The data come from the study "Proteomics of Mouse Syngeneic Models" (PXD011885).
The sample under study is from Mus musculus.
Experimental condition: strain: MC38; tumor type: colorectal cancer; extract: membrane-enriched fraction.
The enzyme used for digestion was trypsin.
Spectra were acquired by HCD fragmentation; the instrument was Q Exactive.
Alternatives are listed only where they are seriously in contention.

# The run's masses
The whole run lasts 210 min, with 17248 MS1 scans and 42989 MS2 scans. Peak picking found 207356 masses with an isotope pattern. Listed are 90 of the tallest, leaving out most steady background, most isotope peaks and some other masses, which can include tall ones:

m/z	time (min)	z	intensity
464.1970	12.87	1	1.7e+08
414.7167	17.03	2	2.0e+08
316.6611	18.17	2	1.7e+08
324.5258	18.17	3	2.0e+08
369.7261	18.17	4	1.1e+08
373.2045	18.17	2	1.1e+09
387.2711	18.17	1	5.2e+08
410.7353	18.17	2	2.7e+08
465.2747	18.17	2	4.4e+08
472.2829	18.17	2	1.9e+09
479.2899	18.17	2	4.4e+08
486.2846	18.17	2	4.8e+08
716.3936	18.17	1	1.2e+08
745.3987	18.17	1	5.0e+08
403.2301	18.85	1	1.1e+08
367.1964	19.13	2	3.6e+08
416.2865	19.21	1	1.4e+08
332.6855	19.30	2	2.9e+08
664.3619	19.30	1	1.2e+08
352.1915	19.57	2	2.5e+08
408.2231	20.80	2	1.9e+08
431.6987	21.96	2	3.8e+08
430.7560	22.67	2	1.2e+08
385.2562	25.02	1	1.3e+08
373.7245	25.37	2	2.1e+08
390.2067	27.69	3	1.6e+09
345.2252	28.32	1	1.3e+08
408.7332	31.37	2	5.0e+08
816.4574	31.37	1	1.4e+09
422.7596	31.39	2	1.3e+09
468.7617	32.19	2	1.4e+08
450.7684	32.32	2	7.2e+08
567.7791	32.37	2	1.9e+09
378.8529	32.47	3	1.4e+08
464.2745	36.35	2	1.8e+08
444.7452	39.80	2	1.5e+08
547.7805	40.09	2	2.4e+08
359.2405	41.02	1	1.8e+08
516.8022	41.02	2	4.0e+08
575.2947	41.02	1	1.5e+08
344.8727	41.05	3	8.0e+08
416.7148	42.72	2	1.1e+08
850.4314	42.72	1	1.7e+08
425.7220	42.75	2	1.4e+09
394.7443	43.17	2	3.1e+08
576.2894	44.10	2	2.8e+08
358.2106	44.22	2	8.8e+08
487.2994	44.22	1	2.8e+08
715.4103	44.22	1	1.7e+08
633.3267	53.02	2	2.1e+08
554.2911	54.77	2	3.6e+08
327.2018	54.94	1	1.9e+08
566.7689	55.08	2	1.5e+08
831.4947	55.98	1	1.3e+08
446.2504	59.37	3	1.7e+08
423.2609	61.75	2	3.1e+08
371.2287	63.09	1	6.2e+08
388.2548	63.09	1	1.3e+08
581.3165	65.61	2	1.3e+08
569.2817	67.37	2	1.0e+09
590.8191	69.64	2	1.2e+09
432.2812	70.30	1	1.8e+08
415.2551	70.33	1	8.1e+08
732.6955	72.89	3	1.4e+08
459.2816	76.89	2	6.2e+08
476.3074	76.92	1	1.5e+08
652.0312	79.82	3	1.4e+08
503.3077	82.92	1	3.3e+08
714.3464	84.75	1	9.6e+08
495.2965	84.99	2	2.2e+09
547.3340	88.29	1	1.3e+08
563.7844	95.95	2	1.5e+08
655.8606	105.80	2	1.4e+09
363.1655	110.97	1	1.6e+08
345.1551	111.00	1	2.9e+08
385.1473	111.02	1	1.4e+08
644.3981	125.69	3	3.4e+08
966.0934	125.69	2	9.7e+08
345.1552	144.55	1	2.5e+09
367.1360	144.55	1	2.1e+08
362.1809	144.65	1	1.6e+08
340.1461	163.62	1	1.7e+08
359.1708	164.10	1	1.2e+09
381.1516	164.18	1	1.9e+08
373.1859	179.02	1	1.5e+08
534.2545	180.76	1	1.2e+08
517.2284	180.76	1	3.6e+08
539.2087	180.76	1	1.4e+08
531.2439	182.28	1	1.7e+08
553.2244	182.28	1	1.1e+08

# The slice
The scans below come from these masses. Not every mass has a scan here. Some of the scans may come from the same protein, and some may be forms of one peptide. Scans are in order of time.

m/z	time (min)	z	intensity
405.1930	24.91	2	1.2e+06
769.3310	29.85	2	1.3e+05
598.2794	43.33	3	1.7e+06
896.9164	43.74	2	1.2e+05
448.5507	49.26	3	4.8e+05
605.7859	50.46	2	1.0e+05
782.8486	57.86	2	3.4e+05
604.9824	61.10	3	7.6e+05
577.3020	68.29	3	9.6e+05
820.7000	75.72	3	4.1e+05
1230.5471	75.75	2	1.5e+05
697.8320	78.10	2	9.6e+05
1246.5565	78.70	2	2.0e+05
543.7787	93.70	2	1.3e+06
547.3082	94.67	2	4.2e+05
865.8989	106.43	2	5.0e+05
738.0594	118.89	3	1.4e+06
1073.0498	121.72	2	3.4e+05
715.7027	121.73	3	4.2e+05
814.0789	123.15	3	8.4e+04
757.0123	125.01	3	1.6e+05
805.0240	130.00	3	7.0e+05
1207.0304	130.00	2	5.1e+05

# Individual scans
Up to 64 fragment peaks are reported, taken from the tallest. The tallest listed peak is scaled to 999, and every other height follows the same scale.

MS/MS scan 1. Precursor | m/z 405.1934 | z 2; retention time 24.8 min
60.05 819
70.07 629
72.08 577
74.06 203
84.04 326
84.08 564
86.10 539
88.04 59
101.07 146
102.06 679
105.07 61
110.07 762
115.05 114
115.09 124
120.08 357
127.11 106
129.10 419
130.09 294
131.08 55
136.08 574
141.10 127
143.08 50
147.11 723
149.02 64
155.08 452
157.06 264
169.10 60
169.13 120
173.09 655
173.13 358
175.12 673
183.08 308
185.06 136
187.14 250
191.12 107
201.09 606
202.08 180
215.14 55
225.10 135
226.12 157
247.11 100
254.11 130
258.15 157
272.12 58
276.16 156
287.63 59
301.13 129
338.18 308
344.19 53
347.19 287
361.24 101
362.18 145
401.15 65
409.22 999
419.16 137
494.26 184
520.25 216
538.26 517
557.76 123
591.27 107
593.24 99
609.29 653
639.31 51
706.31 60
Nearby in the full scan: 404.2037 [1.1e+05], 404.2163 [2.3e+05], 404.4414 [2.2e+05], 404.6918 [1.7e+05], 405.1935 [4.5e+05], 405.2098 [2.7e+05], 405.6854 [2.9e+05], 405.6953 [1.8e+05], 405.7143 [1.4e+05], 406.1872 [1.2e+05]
Best hit: EAAEAYR
Reliability: 98%
Other contenders: n/a
Peak annotations: 409.22 [y3] | 102.06 [a1] | 175.12 [y1] | 173.09 [a2] | 609.29 [y5] | 201.09 [b2] | 136.08 [imm. Y] | 538.26 [y4] | 84.04 [imm. E-H2O] | 183.08 [b2-H2O] | 338.18 [y2] | 520.25 [y4-H2O] | 254.11 [b3-H2O] | 272.12 [b3]

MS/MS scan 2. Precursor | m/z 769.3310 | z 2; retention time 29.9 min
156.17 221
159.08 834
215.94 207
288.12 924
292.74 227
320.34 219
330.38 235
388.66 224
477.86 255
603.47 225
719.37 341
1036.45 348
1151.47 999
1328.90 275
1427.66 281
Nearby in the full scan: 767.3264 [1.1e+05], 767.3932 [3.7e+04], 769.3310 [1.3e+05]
Best hit: SAEVDSDDTGGSAAQK
Reliability: 90%
Other contenders: n/a
Peak annotations: 1151.47 [y12] | 288.12 [b3] | 159.08 [b2] | 1036.45 [y11] | 719.37 [y8]

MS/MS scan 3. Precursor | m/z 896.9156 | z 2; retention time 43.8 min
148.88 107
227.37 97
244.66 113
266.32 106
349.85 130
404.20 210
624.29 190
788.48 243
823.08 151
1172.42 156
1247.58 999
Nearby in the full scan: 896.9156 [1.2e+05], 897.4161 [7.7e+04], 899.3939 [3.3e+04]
Best hit: SSQSGVPLEC[+57.0215]DTKPC[+57.0215]K
Reliability: 60%
Other contenders: n/a
Peak annotations: 1247.58 [y10] | 404.20 [y3] | 624.29 [y10 2+]

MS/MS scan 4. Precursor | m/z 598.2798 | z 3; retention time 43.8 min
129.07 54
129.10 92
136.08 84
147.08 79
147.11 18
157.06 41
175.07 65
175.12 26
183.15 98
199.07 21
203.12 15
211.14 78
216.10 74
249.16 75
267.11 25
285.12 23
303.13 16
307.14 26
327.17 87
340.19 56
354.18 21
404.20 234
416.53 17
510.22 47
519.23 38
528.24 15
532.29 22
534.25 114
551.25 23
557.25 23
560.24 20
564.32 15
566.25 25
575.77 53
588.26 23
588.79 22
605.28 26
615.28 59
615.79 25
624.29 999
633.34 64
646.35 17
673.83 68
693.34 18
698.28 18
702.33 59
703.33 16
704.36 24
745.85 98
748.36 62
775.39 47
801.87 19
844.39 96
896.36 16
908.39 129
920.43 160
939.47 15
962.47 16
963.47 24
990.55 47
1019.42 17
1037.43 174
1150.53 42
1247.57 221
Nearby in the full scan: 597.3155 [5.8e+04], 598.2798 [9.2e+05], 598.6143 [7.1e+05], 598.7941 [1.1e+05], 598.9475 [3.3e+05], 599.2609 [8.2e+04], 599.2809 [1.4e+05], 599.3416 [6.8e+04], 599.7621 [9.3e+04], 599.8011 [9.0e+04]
Best hit: SSQSGVPLEC[+57.0215]DTKPC[+57.0215]K
Reliability: 99%
Other contenders: n/a
Peak annotations: 624.29 [y10 2+] | 404.20 [y3] | 1247.57 [y10] | 1037.43 [y8] | 908.39 [y7] | 745.85 [y13 2+] | 183.15 [internal PL-CO] | 844.39 [y15-H2O 2+] | 129.10 [y1-H2O] | 147.08 [a2] | 211.14 [internal PL] | 216.10 [internal SQ] | 673.83 [y11 2+] | 175.07 [b2] | 633.34 [y5] | 748.36 [y6] | 702.33 [y12 2+] | 340.19 [internal PLE] | 575.77 [y9 2+] | 510.22 [y8-H2O 2+] | 1150.53 [y9] | 157.06 [b2-H2O] | 519.23 [y8 2+] | 307.14 [y2] | 285.12 [b3-H2O] | 532.29 [y4] | 147.11 [y1] | 1019.42 [y8-H2O] | 303.13 [b3] | 528.24 [b6-H2O]
Another precursor seems to contribute: YLSEVASGENK/2 at m/z 598.79, with 534.25 [y5] | 605.28 [y6] | 704.36 [y7] | 920.43 [y9]

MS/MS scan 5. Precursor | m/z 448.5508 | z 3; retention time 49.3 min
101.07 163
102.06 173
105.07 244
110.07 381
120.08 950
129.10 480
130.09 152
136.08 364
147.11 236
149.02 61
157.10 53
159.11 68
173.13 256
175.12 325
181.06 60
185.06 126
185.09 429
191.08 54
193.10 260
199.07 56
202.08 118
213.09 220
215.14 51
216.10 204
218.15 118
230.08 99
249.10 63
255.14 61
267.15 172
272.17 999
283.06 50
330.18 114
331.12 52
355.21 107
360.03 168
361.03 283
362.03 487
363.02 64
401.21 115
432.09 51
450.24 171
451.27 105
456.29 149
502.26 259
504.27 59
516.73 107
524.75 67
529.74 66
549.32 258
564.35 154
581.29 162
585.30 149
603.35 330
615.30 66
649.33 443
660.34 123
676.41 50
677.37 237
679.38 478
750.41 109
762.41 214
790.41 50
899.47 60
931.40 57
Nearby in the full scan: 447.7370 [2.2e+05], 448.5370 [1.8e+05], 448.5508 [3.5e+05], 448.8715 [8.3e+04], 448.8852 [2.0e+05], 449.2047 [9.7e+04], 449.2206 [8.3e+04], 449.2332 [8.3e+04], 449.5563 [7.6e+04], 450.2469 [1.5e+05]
Best hit: NDSQHLFTEPR
Reliability: 99%
Other contenders: n/a
Peak annotations: 272.17 [y2] | 120.08 [imm. F] | 649.33 [y5] | 110.07 [imm. H] | 175.12 [y1] | 502.26 [y4] | 762.41 [y6] | 102.06 [imm. E] | 450.24 [y7 2+] | 101.07 [imm. Q] | 202.08 [a2] | 401.21 [y3] | 230.08 [b2] | 615.30 [y10 2+] | 255.14 [y2-NH3] | 899.47 [y7] | 331.12 [internal DSQ]

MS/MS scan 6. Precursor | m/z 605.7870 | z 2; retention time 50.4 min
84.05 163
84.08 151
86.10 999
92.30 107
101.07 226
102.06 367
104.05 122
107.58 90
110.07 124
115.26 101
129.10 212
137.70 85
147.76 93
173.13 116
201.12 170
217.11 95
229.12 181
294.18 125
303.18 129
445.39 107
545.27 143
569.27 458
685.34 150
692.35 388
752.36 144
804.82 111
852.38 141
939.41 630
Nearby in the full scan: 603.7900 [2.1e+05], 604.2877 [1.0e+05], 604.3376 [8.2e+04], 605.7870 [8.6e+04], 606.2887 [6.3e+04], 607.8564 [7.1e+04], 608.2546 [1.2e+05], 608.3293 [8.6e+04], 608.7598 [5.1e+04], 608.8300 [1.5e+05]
Best hit: ASLSC[+57.0215]FQNQR
Reliability: 99%
Other contenders: n/a
Peak annotations: 86.10 [imm. L/I] | 939.41 [y7] | 692.35 [y5] | 101.07 [imm. Q] | 201.12 [internal SL] | 84.05 [imm. Q-NH3] | 545.27 [y4] | 852.38 [y6] | 303.18 [y2] | 173.13 [internal SL-CO]

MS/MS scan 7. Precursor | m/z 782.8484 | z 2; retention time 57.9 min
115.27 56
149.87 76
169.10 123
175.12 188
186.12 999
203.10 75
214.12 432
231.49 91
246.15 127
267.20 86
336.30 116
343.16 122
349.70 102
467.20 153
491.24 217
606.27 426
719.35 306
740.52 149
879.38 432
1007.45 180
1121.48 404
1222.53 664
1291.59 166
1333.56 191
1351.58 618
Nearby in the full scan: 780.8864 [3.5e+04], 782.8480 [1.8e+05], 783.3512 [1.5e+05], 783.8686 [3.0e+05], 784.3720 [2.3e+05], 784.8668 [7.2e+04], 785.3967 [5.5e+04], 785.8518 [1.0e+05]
Best hit: NVETNQC[+57.0215]LDNMAR
Reliability: 99%
Other contenders: n/a
Peak annotations: 186.12 [a2] | 1222.53 [y10] | 1351.58 [y11] | 214.12 [b2] | 879.38 [y7] | 606.27 [y5] | 1121.48 [y9] | 719.35 [y6] | 491.24 [y4] | 1333.56 [y11-H2O] | 175.12 [y1] | 1007.45 [y8] | 246.15 [y2] | 343.16 [b3]

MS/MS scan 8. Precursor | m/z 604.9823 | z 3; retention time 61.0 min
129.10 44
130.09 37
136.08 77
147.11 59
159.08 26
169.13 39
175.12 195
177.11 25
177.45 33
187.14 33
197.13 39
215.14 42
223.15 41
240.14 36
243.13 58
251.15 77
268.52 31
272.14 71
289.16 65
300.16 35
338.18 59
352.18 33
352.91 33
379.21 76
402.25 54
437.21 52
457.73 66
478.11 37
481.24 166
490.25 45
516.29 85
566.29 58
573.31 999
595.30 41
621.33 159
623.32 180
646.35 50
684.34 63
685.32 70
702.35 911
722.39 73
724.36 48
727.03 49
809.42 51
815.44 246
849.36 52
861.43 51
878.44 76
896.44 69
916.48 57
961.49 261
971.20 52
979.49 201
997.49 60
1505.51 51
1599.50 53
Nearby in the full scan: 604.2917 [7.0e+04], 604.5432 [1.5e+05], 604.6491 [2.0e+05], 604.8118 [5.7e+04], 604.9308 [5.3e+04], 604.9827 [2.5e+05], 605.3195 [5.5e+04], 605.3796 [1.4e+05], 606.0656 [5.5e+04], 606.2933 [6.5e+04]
Best hit: LQHLETSSTLEGNINR selected as M+1
Reliability: 99%
Other contenders: n/a
Peak annotations: 573.31 [y5] | 702.35 [y6] | 815.44 [y7] | 979.49 [b9-H2O] | 175.12 [y1] | 481.24 [internal HLET] | 621.33 [b5] | 516.29 [y4] | 251.15 [internal HL] | 878.44 [b8-H2O] | 379.21 [b3] | 722.39 [b6] | 272.14 [y2-NH3] | 685.32 [y6-NH3] | 896.44 [b8] | 289.16 [y2] | 684.34 [y6-H2O] | 997.49 [b9] | 243.13 [internal LE] | 916.48 [y8] | 402.25 [y3] | 809.42 [b7] | 490.25 [b9-H2O 2+] | 215.14 [internal TL] | 223.15 [internal HL-CO] | 197.13 [internal TL-H2O] | 300.16 [internal LEG] | 187.14 [internal TL-CO]

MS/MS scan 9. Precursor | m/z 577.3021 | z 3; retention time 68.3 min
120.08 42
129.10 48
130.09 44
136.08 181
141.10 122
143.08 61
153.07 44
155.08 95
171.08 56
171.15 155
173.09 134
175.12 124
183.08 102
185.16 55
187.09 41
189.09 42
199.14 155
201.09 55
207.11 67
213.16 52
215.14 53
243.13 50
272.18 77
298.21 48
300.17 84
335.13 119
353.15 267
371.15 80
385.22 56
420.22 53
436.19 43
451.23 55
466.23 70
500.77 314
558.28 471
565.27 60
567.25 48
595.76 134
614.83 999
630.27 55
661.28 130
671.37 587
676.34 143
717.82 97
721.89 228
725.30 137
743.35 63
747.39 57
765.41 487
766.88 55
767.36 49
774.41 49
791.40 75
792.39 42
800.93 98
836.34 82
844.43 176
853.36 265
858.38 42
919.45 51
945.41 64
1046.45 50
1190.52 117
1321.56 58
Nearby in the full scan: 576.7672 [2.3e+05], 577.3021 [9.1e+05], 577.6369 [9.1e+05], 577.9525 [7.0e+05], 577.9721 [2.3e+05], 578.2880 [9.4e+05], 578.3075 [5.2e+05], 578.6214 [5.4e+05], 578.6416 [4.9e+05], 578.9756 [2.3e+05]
Best hit: EASTLIDRPAPQFER
Reliability: 99%
Other contenders: n/a
Peak annotations: 614.83 [y10 2+] | 671.37 [y11 2+] | 765.41 [y13 2+] | 558.28 [y9 2+] | 500.77 [y8 2+] | 721.89 [y12 2+] | 844.43 [y7] | 676.34 [y5] | 173.09 [a2] | 175.12 [y1] | 183.08 [b2-H2O] | 800.93 [y14 2+] | 371.15 [b4-H2O] | 171.08 [internal ST-H2O] | 385.22 [internal IDR] | 201.09 [b2] | 451.23 [y3] | 215.14 [internal TL] | 189.09 [internal ST] | 120.08 [imm. F]
Another precursor seems to contribute: VVVLMGSTSDLGHC[+57.0215]EK/3 at m/z 577.95, with 199.14 [b2] | 298.21 [b3] | 436.19 [y3] | 630.27 [y5] | 743.35 [y6] | 858.38 [y7] | 945.41 [y8] | 1046.45 [y9] | 1190.52 [y11] | 1321.56 [y12]

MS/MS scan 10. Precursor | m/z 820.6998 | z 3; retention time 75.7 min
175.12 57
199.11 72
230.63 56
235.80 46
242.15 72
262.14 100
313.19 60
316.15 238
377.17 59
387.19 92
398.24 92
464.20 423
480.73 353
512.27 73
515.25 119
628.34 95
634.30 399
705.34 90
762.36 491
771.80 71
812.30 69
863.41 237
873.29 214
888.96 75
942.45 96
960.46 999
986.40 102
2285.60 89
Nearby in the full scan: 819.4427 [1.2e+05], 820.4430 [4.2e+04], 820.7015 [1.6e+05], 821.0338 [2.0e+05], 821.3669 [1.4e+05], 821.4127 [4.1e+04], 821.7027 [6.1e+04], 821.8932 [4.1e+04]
Best hit: SDLAQLGGGGGGGDDNEPTGAGISDDK
Reliability: 90%
Other contenders: n/a
Peak annotations: 960.46 [y10] | 762.36 [y8] | 464.20 [y4] | 634.30 [y6] | 480.73 [y10 2+] | 316.15 [b3] | 863.41 [y9] | 515.25 [b5] | 262.14 [y2] | 942.45 [y10-H2O] | 628.34 [b6] | 387.19 [b4] | 705.34 [y7] | 199.11 [internal PT] | 242.15 [internal QL] | 313.19 [internal LAQ] | 377.17 [y3]

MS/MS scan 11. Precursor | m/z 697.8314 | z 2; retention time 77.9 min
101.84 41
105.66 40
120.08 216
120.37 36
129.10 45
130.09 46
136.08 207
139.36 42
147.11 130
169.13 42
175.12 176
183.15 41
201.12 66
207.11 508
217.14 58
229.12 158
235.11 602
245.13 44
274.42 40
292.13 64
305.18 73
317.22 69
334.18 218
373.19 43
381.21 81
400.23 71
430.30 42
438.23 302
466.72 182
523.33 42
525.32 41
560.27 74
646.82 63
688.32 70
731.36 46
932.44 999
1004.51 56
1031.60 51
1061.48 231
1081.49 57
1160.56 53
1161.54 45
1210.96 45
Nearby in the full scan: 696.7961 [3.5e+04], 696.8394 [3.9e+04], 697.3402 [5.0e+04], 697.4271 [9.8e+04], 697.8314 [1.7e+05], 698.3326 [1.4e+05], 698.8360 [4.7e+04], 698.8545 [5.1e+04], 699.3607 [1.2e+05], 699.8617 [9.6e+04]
Best hit: SFVEPFQC[+57.0215]PQR
Reliability: 99%
Other contenders: n/a
Peak annotations: 932.44 [y7] | 235.11 [b2] | 207.11 [a2] | 1061.48 [y8] | 334.18 [b3] | 120.08 [imm. F] | 466.72 [y7 2+] | 175.12 [y1] | 229.12 [internal VE] | 560.27 [b5] | 400.23 [y3] | 688.32 [y5] | 201.12 [internal VE-CO] | 1160.56 [y9] | 245.13 [internal PF] | 373.19 [internal PFQ]

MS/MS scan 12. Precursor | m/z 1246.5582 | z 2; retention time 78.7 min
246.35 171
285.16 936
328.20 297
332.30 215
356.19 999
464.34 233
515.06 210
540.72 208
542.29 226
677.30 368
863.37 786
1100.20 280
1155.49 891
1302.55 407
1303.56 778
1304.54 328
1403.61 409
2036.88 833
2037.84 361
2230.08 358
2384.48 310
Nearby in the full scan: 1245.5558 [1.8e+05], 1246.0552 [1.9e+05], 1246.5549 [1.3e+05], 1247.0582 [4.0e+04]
Best hit: GLNAVSNSTNETFYEADDGTQEK selected as M+2
Reliability: 90%
Other contenders: n/a
Peak annotations: 356.19 [b4] | 285.16 [b3] | 1155.49 [y10] | 863.37 [y8] | 1403.61 [y12] | 1302.55 [y11] | 677.30 [y6] | 328.20 [a4] | 542.29 [b6]

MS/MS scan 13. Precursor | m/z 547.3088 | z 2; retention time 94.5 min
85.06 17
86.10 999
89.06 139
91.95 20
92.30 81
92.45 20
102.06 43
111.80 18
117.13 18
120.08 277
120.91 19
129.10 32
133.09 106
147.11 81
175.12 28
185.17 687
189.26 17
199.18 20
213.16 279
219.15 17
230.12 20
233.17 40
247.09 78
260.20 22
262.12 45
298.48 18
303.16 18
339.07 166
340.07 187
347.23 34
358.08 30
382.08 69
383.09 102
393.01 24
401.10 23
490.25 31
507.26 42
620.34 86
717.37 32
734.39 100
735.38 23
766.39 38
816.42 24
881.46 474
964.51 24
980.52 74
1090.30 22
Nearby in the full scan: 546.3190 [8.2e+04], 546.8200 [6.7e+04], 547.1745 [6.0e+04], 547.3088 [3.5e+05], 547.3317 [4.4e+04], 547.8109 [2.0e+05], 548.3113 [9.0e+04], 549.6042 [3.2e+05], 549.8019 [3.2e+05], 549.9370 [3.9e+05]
Best hit: IVFNLC[+57.0215]SLK
Reliability: 99%
Other contenders: n/a
Peak annotations: 86.10 [imm. L/I] | 185.17 [a2] | 881.46 [y7] | 213.16 [b2] | 120.08 [imm. F] | 734.39 [y6] | 620.34 [y5] | 147.11 [y1] | 980.52 [y8] | 262.12 [internal FN] | 507.26 [y4] | 347.23 [y3] | 717.37 [y6-NH3] | 129.10 [y1-H2O] | 816.42 [b7-H2O] | 260.20 [y2]

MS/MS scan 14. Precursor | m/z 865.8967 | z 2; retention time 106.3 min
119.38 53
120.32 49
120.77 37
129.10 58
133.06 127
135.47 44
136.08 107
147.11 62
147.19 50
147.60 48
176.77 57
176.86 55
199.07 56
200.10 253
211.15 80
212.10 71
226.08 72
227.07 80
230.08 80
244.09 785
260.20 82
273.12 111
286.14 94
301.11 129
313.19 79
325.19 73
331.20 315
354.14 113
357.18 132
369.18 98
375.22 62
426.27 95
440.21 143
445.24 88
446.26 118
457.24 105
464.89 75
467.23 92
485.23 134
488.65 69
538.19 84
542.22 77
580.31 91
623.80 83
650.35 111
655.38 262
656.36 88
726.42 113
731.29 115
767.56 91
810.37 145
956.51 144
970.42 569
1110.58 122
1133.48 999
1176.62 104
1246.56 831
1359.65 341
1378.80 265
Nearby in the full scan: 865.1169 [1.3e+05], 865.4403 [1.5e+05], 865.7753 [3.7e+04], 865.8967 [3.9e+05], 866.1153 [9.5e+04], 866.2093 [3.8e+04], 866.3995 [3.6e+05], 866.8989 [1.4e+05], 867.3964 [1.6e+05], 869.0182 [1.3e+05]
Best hit: GDGAALLYC[+57.0215]C[+57.0215]GFADLK
Reliability: 99%
Other contenders: n/a
Peak annotations: 1133.48 [y9] | 1246.56 [y10] | 970.42 [y8] | 1359.65 [y11] | 200.10 [internal GAA] | 810.37 [y7] | 485.23 [b6] | 301.11 [b4] | 446.26 [y4] | 354.14 [b5-H2O] | 650.35 [y6] | 273.12 [a4] | 136.08 [imm. Y] | 457.24 [a6] | 467.23 [b6-H2O] | 580.31 [b7-H2O] | 260.20 [y2] | 230.08 [b3] | 313.19 [internal GAAL] | 375.22 [y3] | 147.11 [y1] | 129.10 [y1-H2O]
Another precursor seems to contribute: DQLQTFSEEHPVLLTEAPLNPSK/3 at m/z 865.11, with 244.09 [b2] | 331.20 [y3] | 357.18 [b3] | 445.24 [y4] | 655.38 [y6] | 956.51 [y9] | 1378.80 [y13]

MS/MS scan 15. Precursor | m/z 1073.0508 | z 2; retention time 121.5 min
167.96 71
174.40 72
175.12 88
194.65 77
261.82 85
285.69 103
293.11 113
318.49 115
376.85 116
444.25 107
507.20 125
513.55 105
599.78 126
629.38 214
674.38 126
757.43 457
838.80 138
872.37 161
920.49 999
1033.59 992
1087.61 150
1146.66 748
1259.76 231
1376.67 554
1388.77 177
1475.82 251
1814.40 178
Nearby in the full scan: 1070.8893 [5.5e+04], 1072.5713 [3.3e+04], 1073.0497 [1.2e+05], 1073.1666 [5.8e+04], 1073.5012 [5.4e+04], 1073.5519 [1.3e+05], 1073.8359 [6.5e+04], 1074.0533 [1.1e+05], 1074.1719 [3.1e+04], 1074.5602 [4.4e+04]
Best hit: VDYEYSELLLYQNQVLR
Reliability: 99%
Other contenders: n/a
Peak annotations: 920.49 [y7] | 1033.59 [y8] | 1146.66 [y9] | 757.43 [y6] | 1475.82 [y12] | 1259.76 [y10] | 629.38 [y5] | 1388.77 [y11] | 507.20 [b4] | 293.11 [internal YE] | 175.12 [y1]

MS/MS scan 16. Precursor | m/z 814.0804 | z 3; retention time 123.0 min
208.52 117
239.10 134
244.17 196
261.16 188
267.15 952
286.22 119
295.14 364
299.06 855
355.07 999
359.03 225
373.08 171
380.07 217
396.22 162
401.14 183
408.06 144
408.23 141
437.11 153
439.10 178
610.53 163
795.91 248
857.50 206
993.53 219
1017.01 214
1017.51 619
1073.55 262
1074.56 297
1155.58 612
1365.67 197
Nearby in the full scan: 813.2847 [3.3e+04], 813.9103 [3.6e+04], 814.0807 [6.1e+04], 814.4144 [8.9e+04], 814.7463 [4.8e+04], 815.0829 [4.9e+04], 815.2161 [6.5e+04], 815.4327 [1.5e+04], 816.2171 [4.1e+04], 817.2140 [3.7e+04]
Best hit: FFIEDVVLANHPNLFNPDNPK
Reliability: 90%
Other contenders: n/a
Peak annotations: 267.15 [a2] | 1155.58 [y10] | 295.14 [b2] | 1073.55 [y19 2+] | 795.91 [y14 2+] | 1017.01 [y18 2+] | 244.17 [y2] | 408.23 [b3]

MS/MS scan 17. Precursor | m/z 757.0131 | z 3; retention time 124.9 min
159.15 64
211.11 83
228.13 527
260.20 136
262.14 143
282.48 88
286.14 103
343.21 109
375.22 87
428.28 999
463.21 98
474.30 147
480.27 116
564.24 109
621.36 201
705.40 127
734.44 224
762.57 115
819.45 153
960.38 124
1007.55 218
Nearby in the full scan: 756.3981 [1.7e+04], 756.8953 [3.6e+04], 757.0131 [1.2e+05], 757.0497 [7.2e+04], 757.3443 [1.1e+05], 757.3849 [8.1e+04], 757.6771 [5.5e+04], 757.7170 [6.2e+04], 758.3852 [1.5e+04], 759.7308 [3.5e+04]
Best hit: EASAEDLEDAAC[+57.0215]DSALFVIDK
Reliability: 90%
Other contenders: n/a
Peak annotations: 734.44 [y6] | 1007.55 [y9] | 621.36 [y5] | 474.30 [y4] | 262.14 [y2] | 960.38 [b9] | 375.22 [y3]

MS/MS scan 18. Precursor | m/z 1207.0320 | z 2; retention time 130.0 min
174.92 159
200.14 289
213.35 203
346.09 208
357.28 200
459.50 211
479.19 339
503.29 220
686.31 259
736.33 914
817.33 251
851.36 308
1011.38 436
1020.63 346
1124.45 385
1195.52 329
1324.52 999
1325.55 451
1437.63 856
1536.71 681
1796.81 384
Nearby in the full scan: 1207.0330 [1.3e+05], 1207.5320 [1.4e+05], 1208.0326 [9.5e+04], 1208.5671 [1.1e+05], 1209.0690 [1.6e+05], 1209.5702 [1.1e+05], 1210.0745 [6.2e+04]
Best hit: NLQTC[+57.0215]MEVLEALC[+57.0215]DGSLGDC[+57.0215]K
Reliability: 90%
Other contenders: n/a
Peak annotations: 736.33 [y7] | 1437.63 [y13] | 1536.71 [y14] | 1011.38 [y9] | 1124.45 [y10] | 1796.81 [y16] | 479.19 [y4] | 1195.52 [y11] | 851.36 [y8] | 200.14 [a2]

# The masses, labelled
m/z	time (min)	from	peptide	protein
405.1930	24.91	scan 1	EAAEAYR	Naa15
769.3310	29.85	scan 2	SAEVDSDDTGGSAAQK	Kif5b
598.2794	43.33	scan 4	SSQSGVPLEC[+57.0215]DTKPC[+57.0215]K	Dnttip2
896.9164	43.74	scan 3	SSQSGVPLEC[+57.0215]DTKPC[+57.0215]K (uncertain)	Dnttip2, if the peptide is right
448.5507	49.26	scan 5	NDSQHLFTEPR	Gemin5
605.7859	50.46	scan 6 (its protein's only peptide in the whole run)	ASLSC[+57.0215]FQNQR	Smarcad1 (rests on one peptide)
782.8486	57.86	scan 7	NVETNQC[+57.0215]LDNMAR	Galnt1
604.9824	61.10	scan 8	LQHLETSSTLEGNINR selected as M+1	Shisal2b
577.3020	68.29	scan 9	EASTLIDRPAPQFER	Epb41l2
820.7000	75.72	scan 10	SDLAQLGGGGGGGDDNEPTGAGISDDK	Dnttip2
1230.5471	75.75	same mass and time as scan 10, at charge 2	SDLAQLGGGGGGGDDNEPTGAGISDDK	Dnttip2
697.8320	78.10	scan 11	SFVEPFQC[+57.0215]PQR	Shisal2b
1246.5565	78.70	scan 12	GLNAVSNSTNETFYEADDGTQEK selected as M+2	Shisal2b
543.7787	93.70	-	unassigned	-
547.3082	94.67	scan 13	IVFNLC[+57.0215]SLK	Gemin5
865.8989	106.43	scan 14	GDGAALLYC[+57.0215]C[+57.0215]GFADLK	Shisal2b
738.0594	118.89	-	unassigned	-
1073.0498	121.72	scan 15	VDYEYSELLLYQNQVLR	Naa15
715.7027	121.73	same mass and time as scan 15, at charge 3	VDYEYSELLLYQNQVLR	Naa15
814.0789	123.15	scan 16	FFIEDVVLANHPNLFNPDNPK	Mre11
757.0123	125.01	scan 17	EASAEDLEDAAC[+57.0215]DSALFVIDK	Dnttip2
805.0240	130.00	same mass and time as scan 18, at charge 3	NLQTC[+57.0215]MEVLEALC[+57.0215]DGSLGDC[+57.0215]K	Naa15
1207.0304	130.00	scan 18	NLQTC[+57.0215]MEVLEALC[+57.0215]DGSLGDC[+57.0215]K	Naa15

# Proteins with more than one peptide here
- Scans 1, 15 and 18: 3 peptides of N-alpha-acetyltransferase 15, NatA auxiliary subunit (Naa15, Q80UM3). These scans cover residues 185-201 and 797-824 of its 865 residues.
- Scans 4, 10 and 17: 3 peptides of Deoxynucleotidyltransferase terminal-interacting protein 2 (Dnttip2, Q8R2M2). These scans cover residues 386-428 and 474-494 of its 758 residues. Scan 3 may belong here too.
- Scans 5 and 13: 2 peptides of Gem-associated protein 5 (Gemin5, Q8BX17). These scans cover residues 142-152 and 336-344 of its 1502 residues.
- Scans 8, 11, 12 and 14: 4 peptides of Protein shisa-like-2B (Shisal2b, Q9D1Y9). These scans cover residues 17-43, 106-121 and 125-147 of its 158 residues.